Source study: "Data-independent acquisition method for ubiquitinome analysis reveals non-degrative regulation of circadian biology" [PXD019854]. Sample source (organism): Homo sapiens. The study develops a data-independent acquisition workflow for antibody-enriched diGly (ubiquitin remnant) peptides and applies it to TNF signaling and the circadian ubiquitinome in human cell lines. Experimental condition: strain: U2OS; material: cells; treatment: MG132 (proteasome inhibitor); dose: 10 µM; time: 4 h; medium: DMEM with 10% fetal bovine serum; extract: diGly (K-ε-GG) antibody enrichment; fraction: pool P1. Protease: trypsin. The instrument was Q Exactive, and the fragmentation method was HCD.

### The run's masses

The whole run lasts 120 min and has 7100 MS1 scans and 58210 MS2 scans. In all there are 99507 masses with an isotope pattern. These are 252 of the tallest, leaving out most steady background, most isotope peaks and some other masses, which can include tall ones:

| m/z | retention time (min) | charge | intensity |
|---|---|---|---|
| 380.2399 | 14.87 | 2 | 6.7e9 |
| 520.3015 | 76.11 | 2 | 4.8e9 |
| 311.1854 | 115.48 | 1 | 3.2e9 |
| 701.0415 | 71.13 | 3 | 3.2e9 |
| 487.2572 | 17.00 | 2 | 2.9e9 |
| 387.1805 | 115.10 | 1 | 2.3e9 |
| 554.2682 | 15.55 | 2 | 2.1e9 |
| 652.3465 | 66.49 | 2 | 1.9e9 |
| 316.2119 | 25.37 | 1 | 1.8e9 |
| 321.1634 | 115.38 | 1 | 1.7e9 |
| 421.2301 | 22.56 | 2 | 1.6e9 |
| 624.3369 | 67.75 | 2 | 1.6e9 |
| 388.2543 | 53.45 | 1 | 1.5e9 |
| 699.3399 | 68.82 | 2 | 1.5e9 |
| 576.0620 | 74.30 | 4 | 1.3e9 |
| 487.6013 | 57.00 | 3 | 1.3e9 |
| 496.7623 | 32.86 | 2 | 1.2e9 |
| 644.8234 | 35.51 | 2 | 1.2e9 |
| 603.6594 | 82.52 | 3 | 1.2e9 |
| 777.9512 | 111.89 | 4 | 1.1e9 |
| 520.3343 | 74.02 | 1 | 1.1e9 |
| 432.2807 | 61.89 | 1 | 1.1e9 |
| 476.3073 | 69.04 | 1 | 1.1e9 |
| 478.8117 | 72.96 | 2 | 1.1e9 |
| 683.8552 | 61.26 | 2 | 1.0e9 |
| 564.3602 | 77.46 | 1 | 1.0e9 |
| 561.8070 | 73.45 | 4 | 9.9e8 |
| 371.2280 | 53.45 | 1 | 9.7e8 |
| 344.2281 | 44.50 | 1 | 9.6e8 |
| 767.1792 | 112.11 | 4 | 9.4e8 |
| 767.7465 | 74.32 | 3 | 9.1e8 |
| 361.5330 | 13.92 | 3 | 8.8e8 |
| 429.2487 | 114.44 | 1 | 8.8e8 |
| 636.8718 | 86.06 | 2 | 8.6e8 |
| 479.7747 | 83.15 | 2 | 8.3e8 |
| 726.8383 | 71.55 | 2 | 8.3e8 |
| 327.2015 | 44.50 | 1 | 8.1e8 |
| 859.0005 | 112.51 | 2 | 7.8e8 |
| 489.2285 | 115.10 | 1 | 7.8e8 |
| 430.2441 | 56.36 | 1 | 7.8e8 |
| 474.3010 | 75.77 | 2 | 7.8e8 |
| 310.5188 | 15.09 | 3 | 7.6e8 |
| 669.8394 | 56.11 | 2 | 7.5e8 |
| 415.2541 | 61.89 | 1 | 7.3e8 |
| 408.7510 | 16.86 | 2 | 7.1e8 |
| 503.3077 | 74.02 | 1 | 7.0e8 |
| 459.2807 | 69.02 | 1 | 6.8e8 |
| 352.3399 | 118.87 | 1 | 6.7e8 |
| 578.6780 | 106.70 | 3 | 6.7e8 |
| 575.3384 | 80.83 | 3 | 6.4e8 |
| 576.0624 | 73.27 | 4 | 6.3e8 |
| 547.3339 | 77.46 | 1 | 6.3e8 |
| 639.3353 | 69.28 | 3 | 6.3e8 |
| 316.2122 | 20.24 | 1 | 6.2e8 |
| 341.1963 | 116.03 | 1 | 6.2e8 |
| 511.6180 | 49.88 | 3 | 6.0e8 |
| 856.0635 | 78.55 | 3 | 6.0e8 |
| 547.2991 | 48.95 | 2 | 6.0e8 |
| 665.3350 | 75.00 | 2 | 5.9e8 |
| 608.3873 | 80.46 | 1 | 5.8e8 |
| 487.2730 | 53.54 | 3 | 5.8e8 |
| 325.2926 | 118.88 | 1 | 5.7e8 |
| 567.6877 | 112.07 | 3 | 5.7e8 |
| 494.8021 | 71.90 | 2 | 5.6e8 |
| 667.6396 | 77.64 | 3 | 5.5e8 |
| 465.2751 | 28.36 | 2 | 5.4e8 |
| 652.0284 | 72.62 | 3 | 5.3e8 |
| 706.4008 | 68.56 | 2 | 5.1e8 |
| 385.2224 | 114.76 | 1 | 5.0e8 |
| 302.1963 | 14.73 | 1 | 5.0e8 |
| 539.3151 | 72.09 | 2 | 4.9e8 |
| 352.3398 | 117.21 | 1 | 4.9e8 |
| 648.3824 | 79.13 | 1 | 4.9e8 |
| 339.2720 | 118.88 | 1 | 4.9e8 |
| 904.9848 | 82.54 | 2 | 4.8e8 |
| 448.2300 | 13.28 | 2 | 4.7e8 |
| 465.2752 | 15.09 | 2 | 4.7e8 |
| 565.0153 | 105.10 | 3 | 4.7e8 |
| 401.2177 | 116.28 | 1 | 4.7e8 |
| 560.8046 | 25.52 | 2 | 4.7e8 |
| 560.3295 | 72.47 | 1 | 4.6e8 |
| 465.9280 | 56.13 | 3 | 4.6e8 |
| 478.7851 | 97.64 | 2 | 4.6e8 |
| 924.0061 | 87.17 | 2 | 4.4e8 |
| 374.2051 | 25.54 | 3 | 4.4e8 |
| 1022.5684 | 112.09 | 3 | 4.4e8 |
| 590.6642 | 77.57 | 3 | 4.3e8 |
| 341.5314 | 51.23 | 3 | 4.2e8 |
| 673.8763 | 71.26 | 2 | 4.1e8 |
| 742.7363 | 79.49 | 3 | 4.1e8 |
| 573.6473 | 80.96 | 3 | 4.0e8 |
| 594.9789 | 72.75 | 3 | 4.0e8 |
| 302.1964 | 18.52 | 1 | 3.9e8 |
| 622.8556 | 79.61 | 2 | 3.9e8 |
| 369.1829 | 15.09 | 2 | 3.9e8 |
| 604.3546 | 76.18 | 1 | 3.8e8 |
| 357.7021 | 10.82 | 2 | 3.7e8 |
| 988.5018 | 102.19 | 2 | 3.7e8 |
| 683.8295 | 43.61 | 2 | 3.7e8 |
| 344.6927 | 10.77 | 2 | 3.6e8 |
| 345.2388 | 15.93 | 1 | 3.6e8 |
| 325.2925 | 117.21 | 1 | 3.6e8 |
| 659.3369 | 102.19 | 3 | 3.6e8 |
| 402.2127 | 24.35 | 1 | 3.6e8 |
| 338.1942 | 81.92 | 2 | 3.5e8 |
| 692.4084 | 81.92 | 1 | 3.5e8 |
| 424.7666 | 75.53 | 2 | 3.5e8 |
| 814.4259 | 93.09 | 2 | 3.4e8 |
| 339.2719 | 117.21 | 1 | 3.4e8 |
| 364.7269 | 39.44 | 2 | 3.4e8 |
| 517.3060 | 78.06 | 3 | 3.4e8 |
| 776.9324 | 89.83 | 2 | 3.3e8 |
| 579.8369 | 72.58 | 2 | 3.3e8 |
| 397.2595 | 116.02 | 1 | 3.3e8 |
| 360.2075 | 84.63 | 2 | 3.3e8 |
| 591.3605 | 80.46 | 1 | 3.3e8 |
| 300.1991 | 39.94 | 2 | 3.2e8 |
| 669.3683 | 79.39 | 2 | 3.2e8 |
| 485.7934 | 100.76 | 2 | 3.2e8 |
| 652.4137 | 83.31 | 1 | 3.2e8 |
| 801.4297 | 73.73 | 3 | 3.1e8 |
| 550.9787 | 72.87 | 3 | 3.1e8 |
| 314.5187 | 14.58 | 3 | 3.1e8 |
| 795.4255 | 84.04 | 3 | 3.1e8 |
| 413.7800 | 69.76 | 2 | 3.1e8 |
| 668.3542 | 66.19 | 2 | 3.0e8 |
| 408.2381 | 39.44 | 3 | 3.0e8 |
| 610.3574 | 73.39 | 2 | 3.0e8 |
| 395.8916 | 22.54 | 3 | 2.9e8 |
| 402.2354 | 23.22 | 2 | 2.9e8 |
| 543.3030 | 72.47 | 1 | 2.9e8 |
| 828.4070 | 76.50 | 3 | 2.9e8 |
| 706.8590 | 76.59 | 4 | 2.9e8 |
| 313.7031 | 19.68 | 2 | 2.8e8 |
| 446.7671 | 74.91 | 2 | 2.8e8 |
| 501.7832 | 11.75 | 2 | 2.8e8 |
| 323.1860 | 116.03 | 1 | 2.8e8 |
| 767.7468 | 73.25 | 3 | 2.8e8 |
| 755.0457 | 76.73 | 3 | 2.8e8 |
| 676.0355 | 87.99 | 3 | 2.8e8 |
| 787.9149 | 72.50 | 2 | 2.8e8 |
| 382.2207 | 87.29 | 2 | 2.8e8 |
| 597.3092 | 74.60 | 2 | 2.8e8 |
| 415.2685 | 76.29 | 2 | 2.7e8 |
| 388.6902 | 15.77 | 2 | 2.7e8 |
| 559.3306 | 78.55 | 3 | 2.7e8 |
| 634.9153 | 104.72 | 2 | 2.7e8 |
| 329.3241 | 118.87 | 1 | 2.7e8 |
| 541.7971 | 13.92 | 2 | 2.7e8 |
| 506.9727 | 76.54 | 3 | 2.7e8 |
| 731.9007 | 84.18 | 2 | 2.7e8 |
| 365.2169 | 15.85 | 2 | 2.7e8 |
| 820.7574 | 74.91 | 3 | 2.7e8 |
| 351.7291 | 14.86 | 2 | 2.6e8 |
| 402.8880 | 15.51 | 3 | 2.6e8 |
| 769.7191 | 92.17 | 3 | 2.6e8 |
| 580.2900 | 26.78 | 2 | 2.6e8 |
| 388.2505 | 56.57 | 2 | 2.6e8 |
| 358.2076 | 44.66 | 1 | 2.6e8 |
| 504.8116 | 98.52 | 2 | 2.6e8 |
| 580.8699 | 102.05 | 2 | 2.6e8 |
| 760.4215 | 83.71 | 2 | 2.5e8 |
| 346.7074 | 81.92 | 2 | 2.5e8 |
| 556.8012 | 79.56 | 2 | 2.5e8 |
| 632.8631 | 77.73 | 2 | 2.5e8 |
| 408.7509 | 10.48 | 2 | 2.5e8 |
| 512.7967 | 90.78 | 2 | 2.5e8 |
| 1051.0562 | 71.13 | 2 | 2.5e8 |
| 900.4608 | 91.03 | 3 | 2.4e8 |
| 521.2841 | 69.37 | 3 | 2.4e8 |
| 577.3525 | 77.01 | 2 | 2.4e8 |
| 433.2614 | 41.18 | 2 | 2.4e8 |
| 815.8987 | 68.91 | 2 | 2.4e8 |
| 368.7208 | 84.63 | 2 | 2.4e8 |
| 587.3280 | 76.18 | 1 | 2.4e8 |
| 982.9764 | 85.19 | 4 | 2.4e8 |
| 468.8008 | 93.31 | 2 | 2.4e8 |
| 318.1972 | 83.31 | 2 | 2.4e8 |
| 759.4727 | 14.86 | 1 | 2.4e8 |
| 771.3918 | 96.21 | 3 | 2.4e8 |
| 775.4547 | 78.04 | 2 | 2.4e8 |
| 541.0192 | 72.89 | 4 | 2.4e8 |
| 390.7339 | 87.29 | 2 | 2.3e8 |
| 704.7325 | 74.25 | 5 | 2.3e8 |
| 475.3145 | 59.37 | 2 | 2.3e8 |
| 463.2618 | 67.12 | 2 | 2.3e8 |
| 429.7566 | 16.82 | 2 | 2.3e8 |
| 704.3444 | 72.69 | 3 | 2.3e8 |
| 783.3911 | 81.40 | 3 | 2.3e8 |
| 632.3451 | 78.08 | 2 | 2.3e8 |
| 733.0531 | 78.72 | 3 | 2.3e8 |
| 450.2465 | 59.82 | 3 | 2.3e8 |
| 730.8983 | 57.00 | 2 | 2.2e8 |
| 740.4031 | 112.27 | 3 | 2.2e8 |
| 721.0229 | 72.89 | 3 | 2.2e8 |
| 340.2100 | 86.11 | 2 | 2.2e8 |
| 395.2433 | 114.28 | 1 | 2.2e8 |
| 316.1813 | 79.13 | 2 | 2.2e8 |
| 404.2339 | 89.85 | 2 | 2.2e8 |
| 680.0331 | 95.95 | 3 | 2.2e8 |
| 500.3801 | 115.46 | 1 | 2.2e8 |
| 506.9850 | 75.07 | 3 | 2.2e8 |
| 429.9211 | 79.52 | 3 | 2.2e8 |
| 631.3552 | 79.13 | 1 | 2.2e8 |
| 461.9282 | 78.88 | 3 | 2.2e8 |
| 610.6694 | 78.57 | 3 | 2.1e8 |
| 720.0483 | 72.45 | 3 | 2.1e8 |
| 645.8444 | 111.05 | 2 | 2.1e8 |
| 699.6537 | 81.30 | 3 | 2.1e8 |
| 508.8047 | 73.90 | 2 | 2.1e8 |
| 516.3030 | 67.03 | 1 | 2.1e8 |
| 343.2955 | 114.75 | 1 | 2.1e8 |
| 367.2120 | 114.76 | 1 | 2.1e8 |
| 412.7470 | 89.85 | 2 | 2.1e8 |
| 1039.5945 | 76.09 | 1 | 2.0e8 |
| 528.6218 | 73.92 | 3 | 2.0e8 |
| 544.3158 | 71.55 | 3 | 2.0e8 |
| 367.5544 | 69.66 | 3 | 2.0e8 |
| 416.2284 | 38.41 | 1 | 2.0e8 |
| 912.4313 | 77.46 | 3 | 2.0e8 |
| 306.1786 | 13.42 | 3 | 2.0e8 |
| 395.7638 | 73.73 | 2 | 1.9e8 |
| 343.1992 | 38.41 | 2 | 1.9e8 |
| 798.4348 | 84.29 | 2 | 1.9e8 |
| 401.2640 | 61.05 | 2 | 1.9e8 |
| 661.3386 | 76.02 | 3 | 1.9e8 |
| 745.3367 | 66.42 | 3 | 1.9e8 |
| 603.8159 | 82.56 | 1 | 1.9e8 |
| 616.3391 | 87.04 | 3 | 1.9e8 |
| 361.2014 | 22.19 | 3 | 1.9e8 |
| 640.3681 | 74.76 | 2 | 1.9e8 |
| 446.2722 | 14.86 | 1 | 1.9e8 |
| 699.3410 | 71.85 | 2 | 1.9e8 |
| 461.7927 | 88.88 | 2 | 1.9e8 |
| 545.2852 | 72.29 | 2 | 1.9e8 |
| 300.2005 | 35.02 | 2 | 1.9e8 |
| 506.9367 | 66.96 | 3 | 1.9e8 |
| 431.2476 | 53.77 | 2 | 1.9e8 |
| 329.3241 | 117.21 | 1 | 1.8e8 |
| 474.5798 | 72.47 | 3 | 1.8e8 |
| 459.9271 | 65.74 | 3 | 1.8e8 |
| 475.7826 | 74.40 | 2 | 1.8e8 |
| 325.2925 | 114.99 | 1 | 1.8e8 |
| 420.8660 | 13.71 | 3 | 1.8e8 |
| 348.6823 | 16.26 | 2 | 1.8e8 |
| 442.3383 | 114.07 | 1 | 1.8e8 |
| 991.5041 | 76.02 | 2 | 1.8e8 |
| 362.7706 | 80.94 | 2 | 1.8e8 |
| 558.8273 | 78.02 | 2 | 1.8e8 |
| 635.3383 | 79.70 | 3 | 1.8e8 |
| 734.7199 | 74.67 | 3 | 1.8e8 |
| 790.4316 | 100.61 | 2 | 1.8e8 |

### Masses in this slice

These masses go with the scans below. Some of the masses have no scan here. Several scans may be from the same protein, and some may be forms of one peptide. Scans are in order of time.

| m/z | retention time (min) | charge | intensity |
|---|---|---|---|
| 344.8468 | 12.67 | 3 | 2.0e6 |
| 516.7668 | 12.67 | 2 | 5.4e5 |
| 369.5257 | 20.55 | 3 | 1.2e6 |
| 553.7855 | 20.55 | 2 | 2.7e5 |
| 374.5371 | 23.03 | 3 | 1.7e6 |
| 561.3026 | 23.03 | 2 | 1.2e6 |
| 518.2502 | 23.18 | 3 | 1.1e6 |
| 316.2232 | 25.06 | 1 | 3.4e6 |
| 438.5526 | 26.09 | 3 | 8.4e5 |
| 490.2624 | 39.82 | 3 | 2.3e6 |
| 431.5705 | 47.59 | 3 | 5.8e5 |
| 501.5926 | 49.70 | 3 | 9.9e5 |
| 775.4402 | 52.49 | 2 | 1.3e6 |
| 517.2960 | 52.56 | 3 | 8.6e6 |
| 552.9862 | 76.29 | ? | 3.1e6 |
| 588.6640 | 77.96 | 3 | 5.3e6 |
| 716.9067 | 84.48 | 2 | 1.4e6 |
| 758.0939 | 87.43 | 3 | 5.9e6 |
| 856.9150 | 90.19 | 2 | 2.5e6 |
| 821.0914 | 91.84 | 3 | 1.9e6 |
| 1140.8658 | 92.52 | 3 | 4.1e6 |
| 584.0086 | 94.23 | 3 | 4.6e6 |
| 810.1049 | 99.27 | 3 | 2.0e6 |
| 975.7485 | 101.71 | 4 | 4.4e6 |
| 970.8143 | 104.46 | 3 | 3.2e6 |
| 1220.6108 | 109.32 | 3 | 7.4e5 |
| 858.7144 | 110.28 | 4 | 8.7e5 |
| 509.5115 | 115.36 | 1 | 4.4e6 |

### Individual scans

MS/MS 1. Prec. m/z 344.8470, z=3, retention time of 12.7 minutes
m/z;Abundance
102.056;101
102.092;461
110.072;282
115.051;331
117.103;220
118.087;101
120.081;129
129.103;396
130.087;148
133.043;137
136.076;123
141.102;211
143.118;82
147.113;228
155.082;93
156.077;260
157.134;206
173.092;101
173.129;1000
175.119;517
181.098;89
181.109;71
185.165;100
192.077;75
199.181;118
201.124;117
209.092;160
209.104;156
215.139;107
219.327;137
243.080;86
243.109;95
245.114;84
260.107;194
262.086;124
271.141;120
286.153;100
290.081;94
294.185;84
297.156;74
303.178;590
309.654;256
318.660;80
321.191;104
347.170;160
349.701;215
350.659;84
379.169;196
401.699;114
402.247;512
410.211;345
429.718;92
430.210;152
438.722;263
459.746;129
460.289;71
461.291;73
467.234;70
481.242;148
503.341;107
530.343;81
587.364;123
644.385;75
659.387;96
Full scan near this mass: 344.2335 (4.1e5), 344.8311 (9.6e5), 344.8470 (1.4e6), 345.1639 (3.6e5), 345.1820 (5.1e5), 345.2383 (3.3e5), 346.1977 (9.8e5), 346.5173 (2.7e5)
Peaks accounted for: [(102.056, "imm. E"), (133.043, "imm. C(cam)"), (175.119, "y1"), (260.107, "b2"), (286.153, "y2-NH3"), (303.178, "y2"), (402.247, "y3"), (467.234, "y6²⁺"), (644.385, "y4")]
Leading candidate: VC(+57.02)EK(+114.04)VQR
Match confidence: almost certain
Next best: nothing close

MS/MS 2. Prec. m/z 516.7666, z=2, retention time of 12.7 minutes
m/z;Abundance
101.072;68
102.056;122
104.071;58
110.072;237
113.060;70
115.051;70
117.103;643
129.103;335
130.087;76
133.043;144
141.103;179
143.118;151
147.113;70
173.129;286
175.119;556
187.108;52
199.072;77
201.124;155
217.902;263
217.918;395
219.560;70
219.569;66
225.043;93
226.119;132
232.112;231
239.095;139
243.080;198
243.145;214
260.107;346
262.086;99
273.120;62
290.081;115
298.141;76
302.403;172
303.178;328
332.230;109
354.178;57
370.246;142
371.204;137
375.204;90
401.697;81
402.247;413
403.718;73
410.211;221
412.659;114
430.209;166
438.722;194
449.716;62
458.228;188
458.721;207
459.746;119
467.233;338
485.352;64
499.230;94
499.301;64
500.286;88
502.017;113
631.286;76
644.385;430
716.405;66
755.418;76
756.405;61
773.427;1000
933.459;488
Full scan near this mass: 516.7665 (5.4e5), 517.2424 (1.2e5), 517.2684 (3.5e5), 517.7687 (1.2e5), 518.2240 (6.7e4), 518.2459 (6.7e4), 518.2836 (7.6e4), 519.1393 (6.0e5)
The same neutral mass as scan 1, in a different charge state and at about the same time. Shared peaks include scan 1's b2, y1, y2, y3, y4 and y6²⁺.
Peaks accounted for: [(101.072, "imm. Q"), (102.056, "imm. E"), (133.043, "imm. C(cam)"), (175.119, "y1"), (232.112, "a2"), (260.107, "b2"), (262.086, "int C(+57.02)E-CO"), (290.081, "int C(+57.02)E"), (303.178, "y2"), (402.247, "y3"), (458.228, "y6-H2O²⁺"), (458.721, "y6-NH3²⁺"), (467.233, "y6²⁺"), (631.286, "b4"), (644.385, "y4"), (755.418, "y5-H2O"), (756.405, "y5-NH3"), (773.427, "y5"), (933.459, "y6")]
Leading candidate: VC(+57.02)EK(+114.04)VQR
Match confidence: almost certain
Next best: nothing close

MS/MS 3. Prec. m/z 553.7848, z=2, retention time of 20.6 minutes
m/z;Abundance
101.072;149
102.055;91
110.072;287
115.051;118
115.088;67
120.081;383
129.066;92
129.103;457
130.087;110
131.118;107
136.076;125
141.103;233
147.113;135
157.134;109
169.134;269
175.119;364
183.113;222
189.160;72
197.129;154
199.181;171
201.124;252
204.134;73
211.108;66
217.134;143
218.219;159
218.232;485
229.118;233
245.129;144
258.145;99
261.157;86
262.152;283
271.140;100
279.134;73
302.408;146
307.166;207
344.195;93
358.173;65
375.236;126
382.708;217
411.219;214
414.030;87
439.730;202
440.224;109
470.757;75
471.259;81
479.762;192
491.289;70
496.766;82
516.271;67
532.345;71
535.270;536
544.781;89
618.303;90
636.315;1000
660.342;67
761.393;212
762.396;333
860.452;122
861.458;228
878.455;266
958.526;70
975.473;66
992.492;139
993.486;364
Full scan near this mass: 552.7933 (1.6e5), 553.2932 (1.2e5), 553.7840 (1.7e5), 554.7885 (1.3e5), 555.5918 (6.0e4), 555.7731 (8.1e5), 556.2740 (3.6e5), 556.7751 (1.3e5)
Peaks accounted for: [(175.119, "y1"), (201.124, "a2"), (211.108, "b2-H2O"), (229.118, "b2"), (262.152, "y2"), (375.236, "y3"), (439.730, "y6²⁺"), (471.259, "b3"), (535.270, "y4"), (544.781, "p-H2O²⁺"), (618.303, "y5-H2O"), (636.315, "y5"), (878.455, "y6"), (975.473, "y7-H2O"), (993.486, "y7")]
Leading candidate: LDK(+114.04)TC(+57.02)ISR
Match confidence: almost certain
Next best: nothing close

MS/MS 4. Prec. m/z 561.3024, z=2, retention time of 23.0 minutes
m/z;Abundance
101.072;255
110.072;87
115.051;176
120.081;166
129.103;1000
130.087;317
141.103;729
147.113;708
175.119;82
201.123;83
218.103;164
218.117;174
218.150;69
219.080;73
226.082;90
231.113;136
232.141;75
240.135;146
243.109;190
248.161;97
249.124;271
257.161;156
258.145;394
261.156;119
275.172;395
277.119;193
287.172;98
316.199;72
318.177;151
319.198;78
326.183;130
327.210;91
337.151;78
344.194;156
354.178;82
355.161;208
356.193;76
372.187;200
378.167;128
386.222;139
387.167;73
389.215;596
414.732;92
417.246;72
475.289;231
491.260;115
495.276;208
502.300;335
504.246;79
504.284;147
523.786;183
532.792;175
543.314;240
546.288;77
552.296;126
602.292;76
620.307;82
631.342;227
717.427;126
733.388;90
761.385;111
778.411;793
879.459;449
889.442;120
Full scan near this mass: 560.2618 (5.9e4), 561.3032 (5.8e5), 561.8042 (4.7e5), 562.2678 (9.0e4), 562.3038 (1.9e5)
Peaks accounted for: [(101.072, "imm. Q"), (120.081, "imm. F"), (129.103, "y1-H2O"), (130.087, "y1-NH3"), (147.113, "y1"), (231.113, "int TF-H2O"), (243.109, "int NQ"), (249.124, "int TF"), (257.161, "y2-H2O"), (258.145, "y2-NH3"), (275.172, "y2"), (277.119, "int FE"), (316.199, "a2"), (326.183, "b2-H2O"), (344.194, "b2"), (356.193, "int INQ"), (372.187, "y3-NH3"), (378.167, "int TFE"), (389.215, "y3"), (491.260, "b3"), (502.300, "y4"), (504.246, "int FEIN"), (552.296, "p-H2O²⁺"), (602.292, "b4-H2O"), (620.307, "b4"), (631.342, "y5"), (733.388, "b5"), (761.385, "y6-NH3"), (778.411, "y6"), (879.459, "y7")]
Leading candidate: K(+114.04)TFEINQK
Match confidence: almost certain
Next best: nothing close

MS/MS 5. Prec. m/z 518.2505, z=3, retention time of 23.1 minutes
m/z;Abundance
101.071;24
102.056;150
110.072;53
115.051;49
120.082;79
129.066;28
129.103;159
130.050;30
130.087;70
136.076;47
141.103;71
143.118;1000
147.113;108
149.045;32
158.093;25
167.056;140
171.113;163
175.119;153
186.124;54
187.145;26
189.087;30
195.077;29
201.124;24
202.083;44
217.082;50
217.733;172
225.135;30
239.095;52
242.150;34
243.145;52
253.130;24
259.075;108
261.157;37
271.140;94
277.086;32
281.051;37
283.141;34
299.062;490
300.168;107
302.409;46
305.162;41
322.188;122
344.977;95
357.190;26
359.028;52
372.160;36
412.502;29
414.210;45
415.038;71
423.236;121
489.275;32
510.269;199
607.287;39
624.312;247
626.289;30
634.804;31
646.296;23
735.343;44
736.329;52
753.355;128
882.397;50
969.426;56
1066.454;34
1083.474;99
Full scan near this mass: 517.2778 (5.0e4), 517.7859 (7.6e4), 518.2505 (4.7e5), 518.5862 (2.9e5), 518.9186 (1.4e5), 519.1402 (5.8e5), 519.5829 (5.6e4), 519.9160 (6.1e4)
Peaks accounted for: [(102.056, "imm. E"), (120.082, "imm. F"), (143.118, "a2"), (158.093, "y1-NH3"), (171.113, "b2"), (175.119, "y1"), (189.087, "int ST"), (202.083, "int NS"), (217.082, "int SE"), (300.168, "int GK(+114.04)"), (305.162, "y2-NH3"), (322.188, "y2"), (357.190, "int K(+114.04)N"), (414.210, "int GK(+114.04)N"), (423.236, "y3"), (510.269, "y4"), (607.287, "y5-NH3"), (624.312, "y5"), (735.343, "y6-H2O"), (736.329, "y6-NH3"), (753.355, "y6"), (882.397, "y7"), (969.426, "y8"), (1066.454, "y9-NH3"), (1083.474, "y9")]
Leading candidate: GLGK(+114.04)NSEENSTFR
Match confidence: almost certain
Next best: nothing close

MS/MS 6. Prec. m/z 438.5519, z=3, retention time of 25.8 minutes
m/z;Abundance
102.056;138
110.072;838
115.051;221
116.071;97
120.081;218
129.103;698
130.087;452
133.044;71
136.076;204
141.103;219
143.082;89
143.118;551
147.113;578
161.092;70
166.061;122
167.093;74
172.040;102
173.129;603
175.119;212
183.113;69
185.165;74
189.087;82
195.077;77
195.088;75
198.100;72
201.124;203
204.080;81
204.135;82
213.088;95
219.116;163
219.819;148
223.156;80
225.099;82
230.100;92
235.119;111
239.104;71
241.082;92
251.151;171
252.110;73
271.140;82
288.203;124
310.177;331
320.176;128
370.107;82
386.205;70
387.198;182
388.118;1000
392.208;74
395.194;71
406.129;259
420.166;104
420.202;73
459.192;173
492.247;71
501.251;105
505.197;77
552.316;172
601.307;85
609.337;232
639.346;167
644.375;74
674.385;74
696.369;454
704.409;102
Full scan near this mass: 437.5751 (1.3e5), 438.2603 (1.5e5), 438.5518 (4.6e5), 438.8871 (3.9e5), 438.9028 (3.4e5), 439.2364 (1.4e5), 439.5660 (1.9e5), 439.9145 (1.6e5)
Peaks accounted for: [(102.056, "a1"), (129.103, "y1-H2O"), (130.087, "y1-NH3"), (136.076, "imm. Y"), (147.113, "y1"), (241.082, "b2-H2O"), (310.177, "y2"), (387.198, "int SGK(+114.04)"), (388.118, "b3-H2O"), (406.129, "b3"), (505.197, "b4"), (552.316, "y3"), (609.337, "y4"), (696.369, "y5")]
Leading candidate: EEM(+15.99)VLSGK(+114.04)YK
Match confidence: almost certain
Next best: nothing close

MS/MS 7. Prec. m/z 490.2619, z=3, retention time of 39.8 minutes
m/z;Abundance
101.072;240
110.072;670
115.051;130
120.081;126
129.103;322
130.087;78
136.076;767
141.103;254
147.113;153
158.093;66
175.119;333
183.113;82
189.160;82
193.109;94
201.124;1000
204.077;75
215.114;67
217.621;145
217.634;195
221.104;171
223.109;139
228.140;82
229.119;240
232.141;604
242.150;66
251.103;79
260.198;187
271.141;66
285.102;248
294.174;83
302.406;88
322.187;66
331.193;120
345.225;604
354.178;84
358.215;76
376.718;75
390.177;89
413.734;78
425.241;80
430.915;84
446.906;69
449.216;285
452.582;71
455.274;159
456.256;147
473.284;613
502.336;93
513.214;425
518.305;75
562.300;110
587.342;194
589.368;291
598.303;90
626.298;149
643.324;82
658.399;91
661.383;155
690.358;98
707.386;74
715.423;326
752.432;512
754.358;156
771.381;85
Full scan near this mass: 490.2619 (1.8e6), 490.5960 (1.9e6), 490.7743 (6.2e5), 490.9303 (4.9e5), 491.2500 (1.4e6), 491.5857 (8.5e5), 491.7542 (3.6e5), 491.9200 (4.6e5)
Peaks accounted for: [(101.072, "imm. Q"), (110.072, "imm. H"), (158.093, "y1-NH3"), (175.119, "y1"), (215.114, "y2-NH3"), (221.104, "b2-CH4SO"), (232.141, "y2"), (285.102, "b2"), (345.225, "y3"), (358.215, "y5²⁺"), (413.734, "y6-NH3²⁺"), (449.216, "b4-CH4SO"), (455.274, "y4-H2O"), (456.256, "y4-NH3"), (473.284, "y4"), (513.214, "b4"), (562.300, "b5-CH4SO"), (598.303, "a5"), (626.298, "b5"), (690.358, "b6-CH4SO"), (715.423, "y5"), (754.358, "b6")]
Leading candidate: HM(+15.99)LDLQK(+114.04)QLGR
Match confidence: almost certain
Next best: nothing close

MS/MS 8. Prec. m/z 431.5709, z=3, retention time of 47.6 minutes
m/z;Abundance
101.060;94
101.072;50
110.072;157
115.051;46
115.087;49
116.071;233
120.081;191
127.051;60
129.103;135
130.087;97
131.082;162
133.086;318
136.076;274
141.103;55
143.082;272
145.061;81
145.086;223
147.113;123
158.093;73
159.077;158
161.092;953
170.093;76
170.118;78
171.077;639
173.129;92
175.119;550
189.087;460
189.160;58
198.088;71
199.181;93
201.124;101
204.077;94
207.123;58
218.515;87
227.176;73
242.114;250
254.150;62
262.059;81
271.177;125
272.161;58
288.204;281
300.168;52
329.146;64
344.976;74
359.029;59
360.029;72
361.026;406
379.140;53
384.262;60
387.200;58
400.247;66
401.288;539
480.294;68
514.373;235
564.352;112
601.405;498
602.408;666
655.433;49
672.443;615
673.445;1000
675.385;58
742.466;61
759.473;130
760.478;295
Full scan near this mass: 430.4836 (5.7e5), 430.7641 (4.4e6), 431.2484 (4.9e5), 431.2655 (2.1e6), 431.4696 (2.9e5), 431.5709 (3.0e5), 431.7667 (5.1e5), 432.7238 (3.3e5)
Peaks accounted for: [(101.072, "imm. Q"), (136.076, "imm. Y"), (158.093, "y1-NH3"), (175.119, "y1"), (271.177, "y2-NH3"), (288.204, "y2"), (300.168, "b2"), (384.262, "y3-NH3"), (387.200, "b3"), (401.288, "y3"), (564.352, "y4"), (675.385, "y5-NH3")]
Leading candidate: K(+114.04)GSVDQYLLR
Match confidence: almost certain
Next best: nothing close
Apparently also in the isolation window: TSASIILR, charge 2, m/z 430.76; its peaks: b2 189.087, y4 514.373, y5 601.405, y6 672.443, y7 759.473

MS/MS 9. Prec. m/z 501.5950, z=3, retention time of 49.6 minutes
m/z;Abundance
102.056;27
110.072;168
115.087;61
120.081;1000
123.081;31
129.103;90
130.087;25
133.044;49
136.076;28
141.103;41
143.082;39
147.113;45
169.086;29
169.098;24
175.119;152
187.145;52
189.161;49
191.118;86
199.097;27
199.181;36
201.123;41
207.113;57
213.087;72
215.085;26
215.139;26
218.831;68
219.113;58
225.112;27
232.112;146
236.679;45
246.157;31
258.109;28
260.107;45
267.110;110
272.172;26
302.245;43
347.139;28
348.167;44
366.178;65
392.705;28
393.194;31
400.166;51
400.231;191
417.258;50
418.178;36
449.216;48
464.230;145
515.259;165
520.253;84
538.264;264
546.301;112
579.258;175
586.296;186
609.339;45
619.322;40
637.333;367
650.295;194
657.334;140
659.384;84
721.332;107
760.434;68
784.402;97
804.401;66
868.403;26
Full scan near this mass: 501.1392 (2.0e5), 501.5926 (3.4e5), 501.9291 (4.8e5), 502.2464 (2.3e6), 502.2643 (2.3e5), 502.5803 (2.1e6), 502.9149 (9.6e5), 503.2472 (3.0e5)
Peaks accounted for: [(102.056, "imm. E"), (133.044, "a1"), (175.119, "y1"), (232.112, "a2"), (260.107, "b2"), (347.139, "b3"), (400.166, "b4-H2O"), (400.231, "y2-NH3"), (417.258, "y2"), (418.178, "b4"), (546.301, "y3"), (659.384, "y4"), (760.434, "y5")]
Leading candidate: C(+57.02)VSAPDLTIEK(+114.04)R
Match confidence: almost certain
Next best: nothing close
Apparently also in the isolation window: HEVTAVFAADAM(+15.99)AR, charge 3, m/z 502.25; its peaks: y2 246.157, b2 267.110, b3 366.178, y3 393.194, y4 464.230, b5 538.264, y5 579.258, b6 637.333, y6 650.295, y7 721.332, b7 784.402, y8 868.403

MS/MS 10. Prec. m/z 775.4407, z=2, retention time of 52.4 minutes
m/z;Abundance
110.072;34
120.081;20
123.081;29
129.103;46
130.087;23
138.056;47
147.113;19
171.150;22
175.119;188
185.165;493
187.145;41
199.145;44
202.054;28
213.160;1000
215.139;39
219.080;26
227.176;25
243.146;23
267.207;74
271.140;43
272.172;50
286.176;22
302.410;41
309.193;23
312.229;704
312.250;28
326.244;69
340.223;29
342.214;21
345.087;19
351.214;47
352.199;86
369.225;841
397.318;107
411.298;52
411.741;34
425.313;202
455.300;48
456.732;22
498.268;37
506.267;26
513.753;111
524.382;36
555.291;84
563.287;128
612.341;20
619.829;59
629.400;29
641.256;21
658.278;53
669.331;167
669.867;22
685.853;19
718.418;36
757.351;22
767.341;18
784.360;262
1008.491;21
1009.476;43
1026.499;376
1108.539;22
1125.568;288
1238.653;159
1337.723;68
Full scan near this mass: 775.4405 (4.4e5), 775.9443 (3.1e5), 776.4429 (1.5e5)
Peaks accounted for: [(171.150, "int VV-CO"), (175.119, "y1"), (185.165, "a2"), (199.145, "int VV"), (213.160, "b2"), (272.172, "y2"), (312.229, "b3"), (342.214, "int VK(+114.04)"), (351.214, "y3-H2O"), (352.199, "y3-NH3"), (369.225, "y3"), (397.318, "a4"), (411.298, "int VVLV"), (425.313, "b4"), (455.300, "int LVK(+114.04)"), (498.268, "y4"), (513.753, "y8²⁺"), (524.382, "b5"), (555.291, "y5"), (563.287, "y9²⁺"), (619.829, "y10²⁺"), (669.331, "y6"), (767.341, "y7-NH3"), (784.360, "y7"), (1008.491, "y8-H2O"), (1009.476, "y8-NH3"), (1026.499, "y8"), (1108.539, "y9-NH3"), (1125.568, "y9"), (1238.653, "y10"), (1337.723, "y11")]
Leading candidate: LVVLVK(+114.04)DNGEPPR
Match confidence: almost certain
Next best: nothing close

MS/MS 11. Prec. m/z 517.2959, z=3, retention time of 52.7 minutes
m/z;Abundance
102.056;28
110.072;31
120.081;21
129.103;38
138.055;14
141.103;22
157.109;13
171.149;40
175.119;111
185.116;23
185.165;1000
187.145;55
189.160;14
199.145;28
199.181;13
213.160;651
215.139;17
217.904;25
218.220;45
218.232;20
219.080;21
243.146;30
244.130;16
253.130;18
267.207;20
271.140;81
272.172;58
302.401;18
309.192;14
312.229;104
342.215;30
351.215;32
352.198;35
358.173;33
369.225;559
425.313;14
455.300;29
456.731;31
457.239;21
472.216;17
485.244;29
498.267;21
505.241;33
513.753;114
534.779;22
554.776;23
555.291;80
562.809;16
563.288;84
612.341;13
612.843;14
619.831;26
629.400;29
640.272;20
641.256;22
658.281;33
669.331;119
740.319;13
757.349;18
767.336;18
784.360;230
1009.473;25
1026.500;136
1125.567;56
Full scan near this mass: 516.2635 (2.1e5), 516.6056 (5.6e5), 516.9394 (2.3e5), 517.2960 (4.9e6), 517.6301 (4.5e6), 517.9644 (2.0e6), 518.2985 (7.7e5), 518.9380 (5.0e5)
Same neutral mass as scan 10, in a different charge state and at about the same time. Shared peaks include that scan's y5, y6, y7, y8, y8²⁺, y9, y9²⁺ and y10²⁺.
Peaks accounted for: [(102.056, "imm. E"), (157.109, "y1-H2O"), (171.149, "int VV-CO"), (175.119, "y1"), (185.116, "y3²⁺"), (185.165, "a2"), (199.145, "int VV"), (213.160, "b2"), (272.172, "y2"), (312.229, "b3"), (342.215, "int VK(+114.04)"), (351.215, "y3-H2O"), (352.198, "y3-NH3"), (358.173, "int K(+114.04)D"), (369.225, "y3"), (425.313, "b4"), (455.300, "int LVK(+114.04)"), (457.239, "int VK(+114.04)D"), (472.216, "int K(+114.04)DN"), (498.267, "y4"), (505.241, "y8-NH3²⁺"), (513.753, "y8²⁺"), (554.776, "y9-NH3²⁺"), (555.291, "y5"), (563.288, "y9²⁺"), (619.831, "y10²⁺"), (669.331, "y6"), (767.336, "y7-NH3"), (784.360, "y7"), (1009.473, "y8-NH3"), (1026.500, "y8"), (1125.567, "y9")]
Leading candidate: LVVLVK(+114.04)DNGEPPR
Match confidence: almost certain
Next best: nothing close

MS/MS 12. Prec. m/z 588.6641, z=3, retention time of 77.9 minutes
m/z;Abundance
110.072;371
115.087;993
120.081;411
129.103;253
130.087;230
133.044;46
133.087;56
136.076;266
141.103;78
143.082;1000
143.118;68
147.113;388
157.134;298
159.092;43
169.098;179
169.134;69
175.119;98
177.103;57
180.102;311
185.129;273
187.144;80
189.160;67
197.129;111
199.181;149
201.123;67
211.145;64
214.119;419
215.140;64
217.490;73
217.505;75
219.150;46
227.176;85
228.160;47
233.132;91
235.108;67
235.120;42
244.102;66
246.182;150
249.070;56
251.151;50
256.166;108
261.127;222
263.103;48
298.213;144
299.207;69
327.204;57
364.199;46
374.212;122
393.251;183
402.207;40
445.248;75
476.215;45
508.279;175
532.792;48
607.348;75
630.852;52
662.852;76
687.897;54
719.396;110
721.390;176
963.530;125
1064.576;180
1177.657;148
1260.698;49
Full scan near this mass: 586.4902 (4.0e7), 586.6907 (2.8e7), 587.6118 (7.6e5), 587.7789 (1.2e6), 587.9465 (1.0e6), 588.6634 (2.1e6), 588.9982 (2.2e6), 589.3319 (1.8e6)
Peaks accounted for: [(115.087, "a2"), (120.081, "imm. F"), (129.103, "y1-H2O"), (130.087, "y1-NH3"), (143.082, "b2"), (147.113, "y1"), (157.134, "int AL-CO"), (185.129, "int AL"), (187.144, "int LT-CO"), (197.129, "y3²⁺"), (199.181, "int LL-CO"), (214.119, "b3"), (215.140, "int LT"), (227.176, "int LL"), (233.132, "int LM(+15.99)-CO"), (235.108, "int DF-CO"), (246.182, "y2"), (256.166, "int AAL"), (261.127, "int LM(+15.99)"), (263.103, "int DF"), (298.213, "int ALL"), (299.207, "a4"), (327.204, "b4"), (374.212, "int LLM(+15.99)"), (393.251, "y3"), (445.248, "int ALLM(+15.99)"), (476.215, "int NVDF"), (508.279, "y4"), (532.792, "y8²⁺"), (607.348, "y5"), (630.852, "y10-CH4SO²⁺"), (662.852, "y10²⁺"), (719.396, "y11²⁺"), (721.390, "y6"), (963.530, "y7"), (1064.576, "y8"), (1177.657, "y9"), (1260.698, "y10-CH4SO")]
Leading candidate: AAALLM(+15.99)LTK(+114.04)NVDFVK
Match confidence: almost certain
Next best: nothing close

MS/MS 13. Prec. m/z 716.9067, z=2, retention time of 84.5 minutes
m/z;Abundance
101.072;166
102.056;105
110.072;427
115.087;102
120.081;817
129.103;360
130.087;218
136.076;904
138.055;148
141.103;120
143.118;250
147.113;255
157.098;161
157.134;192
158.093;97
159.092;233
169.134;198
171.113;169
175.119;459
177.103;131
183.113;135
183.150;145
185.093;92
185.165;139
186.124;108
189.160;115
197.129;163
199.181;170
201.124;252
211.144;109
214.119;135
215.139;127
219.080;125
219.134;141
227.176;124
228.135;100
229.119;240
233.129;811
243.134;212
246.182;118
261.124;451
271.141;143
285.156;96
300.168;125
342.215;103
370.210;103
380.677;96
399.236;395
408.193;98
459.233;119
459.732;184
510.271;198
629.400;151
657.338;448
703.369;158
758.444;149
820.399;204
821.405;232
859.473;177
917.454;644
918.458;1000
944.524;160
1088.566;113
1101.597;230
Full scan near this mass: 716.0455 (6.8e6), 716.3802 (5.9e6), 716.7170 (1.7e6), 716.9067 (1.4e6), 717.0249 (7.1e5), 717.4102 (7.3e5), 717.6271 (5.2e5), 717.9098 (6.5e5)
Peaks accounted for: [(102.056, "imm. E"), (136.076, "imm. Y"), (201.124, "y2-H2O"), (219.134, "y2"), (300.168, "b2"), (399.236, "b3"), (859.473, "b7"), (1101.597, "b9")]
Leading candidate: GK(+114.04)VPVTYLELLS
Match confidence: highly likely
Next best: nothing close

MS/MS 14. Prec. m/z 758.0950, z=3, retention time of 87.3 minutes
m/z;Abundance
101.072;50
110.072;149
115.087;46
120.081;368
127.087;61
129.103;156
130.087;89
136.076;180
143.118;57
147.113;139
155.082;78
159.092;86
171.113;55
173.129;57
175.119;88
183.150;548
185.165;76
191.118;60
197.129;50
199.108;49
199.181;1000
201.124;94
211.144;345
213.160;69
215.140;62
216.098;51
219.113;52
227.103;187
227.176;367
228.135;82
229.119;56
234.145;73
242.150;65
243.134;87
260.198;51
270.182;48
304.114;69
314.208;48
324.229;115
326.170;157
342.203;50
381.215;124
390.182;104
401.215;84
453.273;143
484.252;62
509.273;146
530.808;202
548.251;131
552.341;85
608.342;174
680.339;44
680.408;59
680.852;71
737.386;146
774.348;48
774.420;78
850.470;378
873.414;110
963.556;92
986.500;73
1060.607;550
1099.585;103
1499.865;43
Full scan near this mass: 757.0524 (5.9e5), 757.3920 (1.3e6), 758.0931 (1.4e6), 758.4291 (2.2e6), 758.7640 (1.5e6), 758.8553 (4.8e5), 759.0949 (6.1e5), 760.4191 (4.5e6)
Peaks accounted for: [(101.072, "imm. Q"), (120.081, "imm. F"), (129.103, "y1-H2O"), (130.087, "y1-NH3"), (147.113, "y1"), (173.129, "int IS-CO"), (183.150, "int IP-CO"), (185.165, "int VI-CO"), (199.108, "int PE-CO"), (199.181, "a2"), (201.124, "int IS"), (211.144, "int IP"), (213.160, "int VI"), (215.140, "int LE-CO"), (227.103, "int PE"), (227.176, "b2"), (228.135, "int VQ"), (229.119, "int EV"), (234.145, "y2"), (243.134, "int LE"), (314.208, "b3"), (324.229, "int IPI"), (326.170, "int PEV"), (342.203, "int EVI"), (381.215, "y3"), (390.182, "int K(+114.04)M(+15.99)"), (401.215, "int SAK(+114.04)"), (453.273, "int PILE"), (509.273, "y4"), (530.808, "y9²⁺"), (548.251, "int SAK(+114.04)M(+15.99)"), (552.341, "int PILEV"), (608.342, "y5"), (737.386, "y6"), (774.420, "b6"), (850.470, "y7"), (963.556, "y8"), (1060.607, "y9"), (1099.585, "b9")]
Leading candidate: LISAK(+114.04)M(+15.99)PEVIPILEVQFSK
Match confidence: almost certain
Next best: nothing close

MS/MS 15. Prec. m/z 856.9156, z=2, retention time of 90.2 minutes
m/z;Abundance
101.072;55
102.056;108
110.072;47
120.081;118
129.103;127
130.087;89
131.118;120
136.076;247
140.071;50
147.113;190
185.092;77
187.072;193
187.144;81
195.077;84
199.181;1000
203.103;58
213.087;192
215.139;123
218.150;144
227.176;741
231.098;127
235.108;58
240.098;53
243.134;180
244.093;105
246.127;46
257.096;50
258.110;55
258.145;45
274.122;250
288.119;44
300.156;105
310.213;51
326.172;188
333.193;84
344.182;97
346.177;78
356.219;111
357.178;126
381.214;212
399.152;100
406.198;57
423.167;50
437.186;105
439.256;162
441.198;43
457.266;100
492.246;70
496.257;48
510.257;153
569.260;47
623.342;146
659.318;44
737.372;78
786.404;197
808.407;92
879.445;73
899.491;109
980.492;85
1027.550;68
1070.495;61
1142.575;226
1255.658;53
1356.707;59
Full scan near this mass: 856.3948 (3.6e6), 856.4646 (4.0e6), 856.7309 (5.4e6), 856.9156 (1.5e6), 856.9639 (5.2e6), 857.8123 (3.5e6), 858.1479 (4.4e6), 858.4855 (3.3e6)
Peaks accounted for: [(102.056, "a1"), (120.081, "imm. F"), (129.103, "y1-H2O"), (130.087, "y1-NH3"), (136.076, "imm. Y"), (147.113, "y1"), (203.103, "a2"), (213.087, "b2-H2O"), (231.098, "b2"), (288.119, "b3"), (333.193, "y2"), (399.152, "b4-H2O"), (496.257, "y3"), (659.318, "y4"), (1070.495, "y7")]
Leading candidate: ETGELITFYYYWK
Match confidence: almost certain
Next best: nothing close
Apparently also in the isolation window: LLETIDQLYLEYAK, charge 2, m/z 856.46; its peaks: y2 218.150, b2 227.176, b3 356.219, y3 381.214, b4 457.266, y4 510.257, y5 623.342, y6 786.404, y7 899.491, y8 1027.550, y9 1142.575, y10 1255.658, y11 1356.707

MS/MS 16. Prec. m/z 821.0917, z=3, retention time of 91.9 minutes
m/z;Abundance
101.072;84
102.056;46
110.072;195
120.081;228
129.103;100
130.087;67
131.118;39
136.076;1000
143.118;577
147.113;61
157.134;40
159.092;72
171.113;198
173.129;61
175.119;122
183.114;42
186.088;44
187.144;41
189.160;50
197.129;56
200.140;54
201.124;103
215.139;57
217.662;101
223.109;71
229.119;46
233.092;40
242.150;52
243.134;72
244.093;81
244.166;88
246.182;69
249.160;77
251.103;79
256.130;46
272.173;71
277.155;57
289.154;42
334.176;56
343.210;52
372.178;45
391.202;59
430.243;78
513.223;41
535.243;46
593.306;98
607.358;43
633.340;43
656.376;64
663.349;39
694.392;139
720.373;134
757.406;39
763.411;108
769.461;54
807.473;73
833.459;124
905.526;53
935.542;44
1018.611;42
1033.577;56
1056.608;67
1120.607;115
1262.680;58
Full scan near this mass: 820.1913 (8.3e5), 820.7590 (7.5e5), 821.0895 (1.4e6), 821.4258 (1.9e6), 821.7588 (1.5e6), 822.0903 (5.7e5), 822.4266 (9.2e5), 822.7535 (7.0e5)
Peaks accounted for: [(102.056, "imm. E"), (129.103, "y1-H2O"), (130.087, "y1-NH3"), (136.076, "imm. Y"), (143.118, "a2"), (147.113, "y1"), (171.113, "b2"), (173.129, "int IS-CO"), (183.114, "int IS-H2O"), (201.124, "int IS"), (215.139, "int LE-CO"), (223.109, "int YS-CO"), (233.092, "int YS-H2O"), (243.134, "int LE"), (244.166, "y2"), (249.160, "int IY-CO"), (251.103, "int YS"), (277.155, "int IY"), (334.176, "b3"), (372.178, "int LEE"), (391.202, "y3"), (535.243, "int YLEE"), (633.340, "y4"), (656.376, "y5-CH4SO"), (720.373, "y5"), (769.461, "y6-CH4SO"), (833.459, "y6"), (1033.577, "y8"), (1056.608, "y9-CH4SO"), (1120.607, "y9")]
Leading candidate: GIYSSSVYLEEISSIISK(+114.04)M(+15.99)PK
Match confidence: almost certain
Next best: nothing close

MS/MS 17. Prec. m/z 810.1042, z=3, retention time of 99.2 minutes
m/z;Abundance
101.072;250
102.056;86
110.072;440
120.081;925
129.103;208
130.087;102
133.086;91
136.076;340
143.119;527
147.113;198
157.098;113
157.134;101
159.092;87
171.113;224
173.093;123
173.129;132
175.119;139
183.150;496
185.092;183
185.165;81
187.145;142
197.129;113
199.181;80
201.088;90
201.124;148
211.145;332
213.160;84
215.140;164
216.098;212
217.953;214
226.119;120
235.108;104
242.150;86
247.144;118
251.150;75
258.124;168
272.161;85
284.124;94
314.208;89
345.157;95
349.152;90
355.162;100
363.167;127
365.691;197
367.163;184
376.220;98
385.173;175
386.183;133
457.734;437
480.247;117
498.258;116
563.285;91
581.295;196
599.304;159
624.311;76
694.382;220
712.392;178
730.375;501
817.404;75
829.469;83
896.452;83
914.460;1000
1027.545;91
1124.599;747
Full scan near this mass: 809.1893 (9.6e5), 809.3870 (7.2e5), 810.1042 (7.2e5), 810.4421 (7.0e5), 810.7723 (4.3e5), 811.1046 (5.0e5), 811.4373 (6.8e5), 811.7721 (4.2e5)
Peaks accounted for: [(101.072, "imm. Q"), (102.056, "a1"), (120.081, "imm. F"), (129.103, "y1-H2O"), (130.087, "y1-NH3"), (147.113, "y1"), (157.098, "int PS-CO"), (173.093, "a2"), (183.150, "int LP-CO"), (185.092, "int PS"), (185.165, "int IV-CO"), (187.145, "int TL-CO"), (197.129, "int TL-H2O"), (201.088, "b2"), (211.145, "int LP"), (213.160, "int IV"), (215.140, "int TL"), (216.098, "int SQ"), (226.119, "int PQ"), (235.108, "int FS"), (242.150, "int QL"), (247.144, "int VF"), (284.124, "b3-H2O"), (314.208, "int TIV"), (345.157, "int FSQ-H2O"), (355.162, "int PQE"), (363.167, "int FSQ"), (365.691, "y6²⁺"), (376.220, "y3"), (385.173, "b4-H2O"), (457.734, "y8²⁺"), (498.258, "b5-H2O"), (599.304, "b6-H2O"), (712.392, "b7-H2O"), (730.375, "y6"), (817.404, "y7"), (829.469, "b8"), (896.452, "y8-H2O"), (914.460, "y8"), (1027.545, "y9"), (1124.599, "y10")]
Leading candidate: EATTLTIVFSQLPLPSPQETQK
Match confidence: highly likely
Next best: nothing close

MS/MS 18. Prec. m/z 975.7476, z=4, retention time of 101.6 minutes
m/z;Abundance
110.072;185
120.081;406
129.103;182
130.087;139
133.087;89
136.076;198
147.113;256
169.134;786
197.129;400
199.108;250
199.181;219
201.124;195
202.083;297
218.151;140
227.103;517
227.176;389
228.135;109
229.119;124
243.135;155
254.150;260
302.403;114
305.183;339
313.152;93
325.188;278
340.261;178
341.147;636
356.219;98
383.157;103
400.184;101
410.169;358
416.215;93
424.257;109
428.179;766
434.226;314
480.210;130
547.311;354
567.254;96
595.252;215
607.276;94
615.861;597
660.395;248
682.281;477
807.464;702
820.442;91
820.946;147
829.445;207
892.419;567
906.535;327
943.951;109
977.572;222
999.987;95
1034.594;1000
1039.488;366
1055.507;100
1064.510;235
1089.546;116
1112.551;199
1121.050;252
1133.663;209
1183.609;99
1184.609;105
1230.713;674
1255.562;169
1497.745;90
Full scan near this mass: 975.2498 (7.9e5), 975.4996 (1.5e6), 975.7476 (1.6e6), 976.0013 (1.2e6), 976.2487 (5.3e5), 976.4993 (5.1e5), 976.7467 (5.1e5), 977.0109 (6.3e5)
Peaks accounted for: [(110.072, "imm. H"), (120.081, "imm. F"), (129.103, "y1-H2O"), (130.087, "y1-NH3"), (147.113, "y1"), (169.134, "int PV-CO"), (197.129, "int PV"), (199.108, "int PE-CO"), (199.181, "int LL-CO"), (201.124, "a2"), (202.083, "int NS"), (218.151, "y2"), (227.103, "int PE"), (227.176, "int LL"), (228.135, "int IN"), (229.119, "b2"), (243.135, "int LE"), (254.150, "int PVG"), (305.183, "y3"), (325.188, "int PVGA"), (341.147, "int PEN"), (356.219, "int LLE"), (416.215, "y4-H2O"), (424.257, "int PVGAV"), (428.179, "int PENS"), (434.226, "y4"), (547.311, "y5"), (567.254, "a5"), (595.252, "b5"), (615.861, "y12²⁺"), (660.395, "y6"), (682.281, "b6"), (807.464, "y7"), (820.442, "y16-H2O²⁺"), (820.946, "y16-H2O²⁺ 13C"), (829.445, "y16²⁺"), (892.419, "b8"), (906.535, "y8"), (977.572, "y9"), (999.987, "b16²⁺"), (1034.594, "y10"), (1039.488, "b9"), (1055.507, "b17-H2O²⁺"), (1064.510, "b17²⁺"), (1121.050, "b18²⁺"), (1133.663, "y11"), (1230.713, "y12"), (1255.562, "b11")]
Leading candidate: DINDHSPIFSEK(+114.04)QM(+15.99)LLEIPENSPVGAVFLLESAK at M+2
Match confidence: almost certain
Next best: nothing close

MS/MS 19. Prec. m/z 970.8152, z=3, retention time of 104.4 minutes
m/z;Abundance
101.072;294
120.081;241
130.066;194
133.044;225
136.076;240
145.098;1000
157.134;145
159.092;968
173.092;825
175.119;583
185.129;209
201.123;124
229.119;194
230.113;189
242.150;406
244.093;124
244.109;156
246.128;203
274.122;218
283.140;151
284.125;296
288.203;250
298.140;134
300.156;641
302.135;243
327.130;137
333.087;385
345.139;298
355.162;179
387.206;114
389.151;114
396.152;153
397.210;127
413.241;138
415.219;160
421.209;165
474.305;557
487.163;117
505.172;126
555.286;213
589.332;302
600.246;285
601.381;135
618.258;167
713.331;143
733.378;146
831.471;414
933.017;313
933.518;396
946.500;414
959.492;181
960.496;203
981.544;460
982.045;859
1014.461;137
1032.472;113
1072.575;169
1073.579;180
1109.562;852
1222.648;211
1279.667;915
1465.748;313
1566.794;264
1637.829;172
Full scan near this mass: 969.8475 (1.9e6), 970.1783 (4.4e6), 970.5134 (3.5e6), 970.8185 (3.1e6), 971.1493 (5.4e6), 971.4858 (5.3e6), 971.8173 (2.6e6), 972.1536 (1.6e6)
Peaks accounted for: [(101.072, "imm. Q"), (133.044, "imm. C(cam)"), (136.076, "imm. Y"), (145.098, "a2"), (159.092, "imm. W"), (173.092, "b2"), (175.119, "y1"), (201.123, "int LD-CO"), (229.119, "int LD"), (230.113, "b3"), (242.150, "int LQ"), (244.093, "int AGD"), (244.109, "int WG"), (246.128, "int C(+57.02)L-CO"), (274.122, "int C(+57.02)L"), (284.125, "int DSV-H2O"), (288.203, "y2"), (302.135, "int DSV"), (327.130, "b4-H2O"), (333.087, "int GDC(+57.02)"), (345.139, "b4"), (387.206, "int C(+57.02)LL"), (389.151, "int DC(+57.02)L"), (415.219, "int LDSV"), (474.305, "y4"), (487.163, "b5-H2O"), (505.172, "b5"), (555.286, "y8²⁺"), (589.332, "y5"), (600.246, "b6-H2O"), (618.258, "b6"), (713.331, "b7-H2O"), (733.378, "y11²⁺"), (831.471, "y6"), (946.500, "y7"), (1014.461, "b10-H2O"), (1032.472, "b10"), (1109.562, "y8"), (1222.648, "y9"), (1279.667, "y10"), (1465.748, "y11"), (1566.794, "y12"), (1637.829, "y13")]
Leading candidate: TAGDC(+57.02)LLDSVLQATWGIYDK(+114.04)DSVLR
Match confidence: almost certain
Next best: nothing close

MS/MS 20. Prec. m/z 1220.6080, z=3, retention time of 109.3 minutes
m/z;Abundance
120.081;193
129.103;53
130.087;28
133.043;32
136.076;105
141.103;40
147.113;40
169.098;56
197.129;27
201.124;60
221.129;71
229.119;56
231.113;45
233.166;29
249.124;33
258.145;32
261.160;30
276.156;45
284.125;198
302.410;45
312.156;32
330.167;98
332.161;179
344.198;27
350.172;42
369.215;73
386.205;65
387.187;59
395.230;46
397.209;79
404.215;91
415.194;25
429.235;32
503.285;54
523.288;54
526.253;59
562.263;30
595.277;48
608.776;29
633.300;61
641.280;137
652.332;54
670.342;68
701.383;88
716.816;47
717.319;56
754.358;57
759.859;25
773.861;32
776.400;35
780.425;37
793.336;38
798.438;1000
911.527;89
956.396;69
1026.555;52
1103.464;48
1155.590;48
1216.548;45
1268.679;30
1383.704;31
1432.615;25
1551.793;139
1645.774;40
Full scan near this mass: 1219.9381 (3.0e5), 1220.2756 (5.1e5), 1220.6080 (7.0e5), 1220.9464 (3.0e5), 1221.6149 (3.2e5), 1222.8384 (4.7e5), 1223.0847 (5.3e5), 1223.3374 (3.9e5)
Peaks accounted for: [(120.081, "imm. F"), (129.103, "y1-H2O"), (130.087, "y1-NH3"), (133.043, "imm. C(cam)"), (136.076, "imm. Y"), (141.103, "int PA-CO"), (147.113, "y1"), (169.098, "int PA"), (201.124, "int VT"), (221.129, "int TF-CO"), (229.119, "int DL"), (231.113, "int TF-H2O"), (233.166, "int FL-CO"), (249.124, "int TF"), (258.145, "y2-H2O"), (261.160, "int FL"), (276.156, "y2"), (284.125, "int PAD"), (312.156, "int LTD-H2O"), (330.167, "int LTD"), (332.161, "int TFT-H2O"), (350.172, "int TFT"), (386.205, "y3-H2O"), (387.187, "y3-NH3"), (395.230, "int PPTV"), (397.209, "int LPAD"), (404.215, "y3"), (415.194, "b3"), (429.235, "int TDLV"), (503.285, "y4"), (523.288, "int PPTVQ"), (526.253, "int PADIE"), (562.263, "b4"), (608.776, "b9²⁺"), (633.300, "b5"), (641.280, "int PADIED"), (652.332, "int PPTVQE"), (701.383, "y6"), (716.816, "b11²⁺"), (717.319, "b11²⁺ 13C"), (776.400, "y14²⁺"), (780.425, "y7-H2O"), (793.336, "b6"), (798.438, "y7"), (911.527, "y8"), (956.396, "b7"), (1026.555, "y9"), (1103.464, "b8"), (1155.590, "y10"), (1216.548, "b9"), (1268.679, "y11"), (1383.704, "y12"), (1432.615, "b11"), (1551.793, "y14")]
Leading candidate: K(+114.04)GDFAC(+57.02)YFLTDLVTFTLPADIEDLPPTVQEK at M+2
Match confidence: almost certain
Next best: nothing close

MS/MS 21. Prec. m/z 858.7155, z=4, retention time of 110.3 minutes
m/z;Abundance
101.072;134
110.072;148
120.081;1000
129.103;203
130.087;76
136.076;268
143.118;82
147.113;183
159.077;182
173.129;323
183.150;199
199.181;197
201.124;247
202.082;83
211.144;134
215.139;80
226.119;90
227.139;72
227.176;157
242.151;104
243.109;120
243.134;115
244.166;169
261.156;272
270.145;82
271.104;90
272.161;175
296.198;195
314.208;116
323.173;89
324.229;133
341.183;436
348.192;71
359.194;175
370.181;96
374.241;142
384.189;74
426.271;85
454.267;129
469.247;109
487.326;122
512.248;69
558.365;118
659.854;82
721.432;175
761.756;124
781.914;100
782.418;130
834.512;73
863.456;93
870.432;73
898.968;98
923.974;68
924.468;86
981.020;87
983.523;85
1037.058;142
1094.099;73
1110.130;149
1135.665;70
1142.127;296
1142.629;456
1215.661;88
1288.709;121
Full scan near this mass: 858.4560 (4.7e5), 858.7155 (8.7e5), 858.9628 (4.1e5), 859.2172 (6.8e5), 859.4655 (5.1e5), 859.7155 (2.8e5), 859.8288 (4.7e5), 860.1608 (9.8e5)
Peaks accounted for: [(101.072, "imm. Q"), (110.072, "imm. H"), (120.081, "imm. F"), (129.103, "y1-H2O"), (130.087, "y1-NH3"), (136.076, "imm. Y"), (147.113, "y1"), (159.077, "b2"), (173.129, "int LS-CO"), (183.150, "int PI-CO"), (199.181, "int IL-CO"), (201.124, "int LS"), (202.082, "int NS"), (211.144, "int PI"), (227.176, "int IL"), (242.151, "int IQ"), (243.109, "int QN"), (244.166, "y4²⁺"), (261.156, "y2"), (272.161, "b3"), (296.198, "int LSI-H2O"), (314.208, "int LSI"), (324.229, "int PIL"), (341.183, "b4-H2O"), (348.192, "int SLF"), (359.194, "b4"), (374.241, "y3"), (454.267, "b5-H2O"), (487.326, "y4"), (558.365, "y5"), (721.432, "y6"), (761.756, "y19³⁺"), (781.914, "y13²⁺"), (782.418, "y13²⁺ 13C"), (834.512, "y7"), (870.432, "b9-H2O"), (923.974, "y15²⁺"), (924.468, "y15²⁺ 13C"), (983.523, "b10-H2O"), (1037.058, "y17²⁺"), (1110.130, "y19-CH4SO²⁺"), (1142.127, "y19²⁺"), (1142.629, "y19²⁺ 13C"), (1215.661, "y20²⁺")]
Leading candidate: TGLSIQNSSLFPILLHFHIM(+15.99)EAMLYALLNK at M+1
Match confidence: about even
Next best: TGLSIQNSSLFPILLHFHIMEAM(+15.99)LYALLNK at M+1 - about even

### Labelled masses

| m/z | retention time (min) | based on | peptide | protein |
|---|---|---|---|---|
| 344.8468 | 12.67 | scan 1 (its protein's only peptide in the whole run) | VC(+57.02)EK(+114.04)VQR | TFDP1 (or a close relative) (rests on one peptide) |
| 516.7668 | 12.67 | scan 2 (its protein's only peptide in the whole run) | VC(+57.02)EK(+114.04)VQR | TFDP1 (or a close relative) (rests on one peptide) |
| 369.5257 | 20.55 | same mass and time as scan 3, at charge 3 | LDK(+114.04)TC(+57.02)ISR | RNF169 |
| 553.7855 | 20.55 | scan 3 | LDK(+114.04)TC(+57.02)ISR | RNF169 |
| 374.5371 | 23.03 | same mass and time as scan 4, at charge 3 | K(+114.04)TFEINQK | PCDHB11 (or a close relative) |
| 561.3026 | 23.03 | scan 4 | K(+114.04)TFEINQK | PCDHB11 (or a close relative) |
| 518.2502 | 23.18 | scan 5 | GLGK(+114.04)NSEENSTFR | PCDHB11 |
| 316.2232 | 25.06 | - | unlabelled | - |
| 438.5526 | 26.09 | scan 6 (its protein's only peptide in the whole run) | EEM(+15.99)VLSGK(+114.04)YK | ACTR6 (rests on one peptide) |
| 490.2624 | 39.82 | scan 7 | HM(+15.99)LDLQK(+114.04)QLGR | SH3GLB2 |
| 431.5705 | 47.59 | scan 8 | K(+114.04)GSVDQYLLR | RNF169 |
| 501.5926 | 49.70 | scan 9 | C(+57.02)VSAPDLTIEK(+114.04)R | RNF169 |
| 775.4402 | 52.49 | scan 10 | LVVLVK(+114.04)DNGEPPR | PCDHB11 (or a close relative) |
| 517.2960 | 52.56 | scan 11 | LVVLVK(+114.04)DNGEPPR | PCDHB11 (or a close relative) |
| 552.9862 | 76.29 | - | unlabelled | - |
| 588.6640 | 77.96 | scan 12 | AAALLM(+15.99)LTK(+114.04)NVDFVK | CCNDBP1 |
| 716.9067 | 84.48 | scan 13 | GK(+114.04)VPVTYLELLS | SH3GLB2 |
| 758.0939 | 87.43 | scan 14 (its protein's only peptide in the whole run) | LISAK(+114.04)M(+15.99)PEVIPILEVQFSK | SNAP47 (rests on one peptide) |
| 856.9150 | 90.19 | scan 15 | ETGELITFYYYWK | RERE |
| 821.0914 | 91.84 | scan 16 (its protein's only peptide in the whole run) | GIYSSSVYLEEISSIISK(+114.04)M(+15.99)PK | TEFM (rests on one peptide) |
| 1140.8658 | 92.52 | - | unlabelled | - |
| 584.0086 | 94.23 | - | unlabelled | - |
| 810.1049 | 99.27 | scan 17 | EATTLTIVFSQLPLPSPQETQK | CCNDBP1 |
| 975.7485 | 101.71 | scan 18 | DINDHSPIFSEK(+114.04)QM(+15.99)LLEIPENSPVGAVFLLESAK at M+2 | PCDHB11 |
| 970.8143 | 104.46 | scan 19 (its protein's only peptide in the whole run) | TAGDC(+57.02)LLDSVLQATWGIYDK(+114.04)DSVLR | ZRANB1 (rests on one peptide) |
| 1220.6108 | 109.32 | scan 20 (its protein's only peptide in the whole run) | K(+114.04)GDFAC(+57.02)YFLTDLVTFTLPADIEDLPPTVQEK at M+2 | ZRANB1 (rests on one peptide) |
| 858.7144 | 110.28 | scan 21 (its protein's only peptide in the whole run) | TGLSIQNSSLFPILLHFHIM(+15.99)EAMLYALLNK at M+1 (site uncertain) | TEFM (rests on one peptide) |
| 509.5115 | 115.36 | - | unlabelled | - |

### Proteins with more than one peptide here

- Scans 3, 8 and 9: 3 peptides of E3 ubiquitin-protein ligase RNF169 (RNF169, Q8NCN4). These scans cover residues 337-348, 559-566 and 691-700 of its 708 residues.
- Scans 4, 5, 10, 11 and 18: 4 peptides of Protocadherin beta-11 (PCDHB11, Q9Y5F2). These scans cover residues 125-158, 290-297, 640-652 and 778-790 of its 797 residues. 2 of the peptides could also come from a close relative.
- Scans 7 and 13: 2 peptides of Endophilin-B2 (SH3GLB2, Q9NR46). These scans cover residues 270-280 and 384-395 of its 395 residues.
- Scans 12 and 17: 2 peptides of Cyclin-D1-binding protein 1 (CCNDBP1, O95273). These scans cover residues 66-87 and 171-185 of its 360 residues.
- Scans 16 and 21: 2 peptides of Transcription elongation factor, mitochondrial (TEFM, Q96QE5). These scans cover residues 205-225 and 234-263 of its 360 residues.
- Scans 19 and 20: 2 peptides of Ubiquitin thioesterase ZRANB1 (ZRANB1, Q9UGI0). These scans cover residues 367-397 and 439-463 of its 708 residues.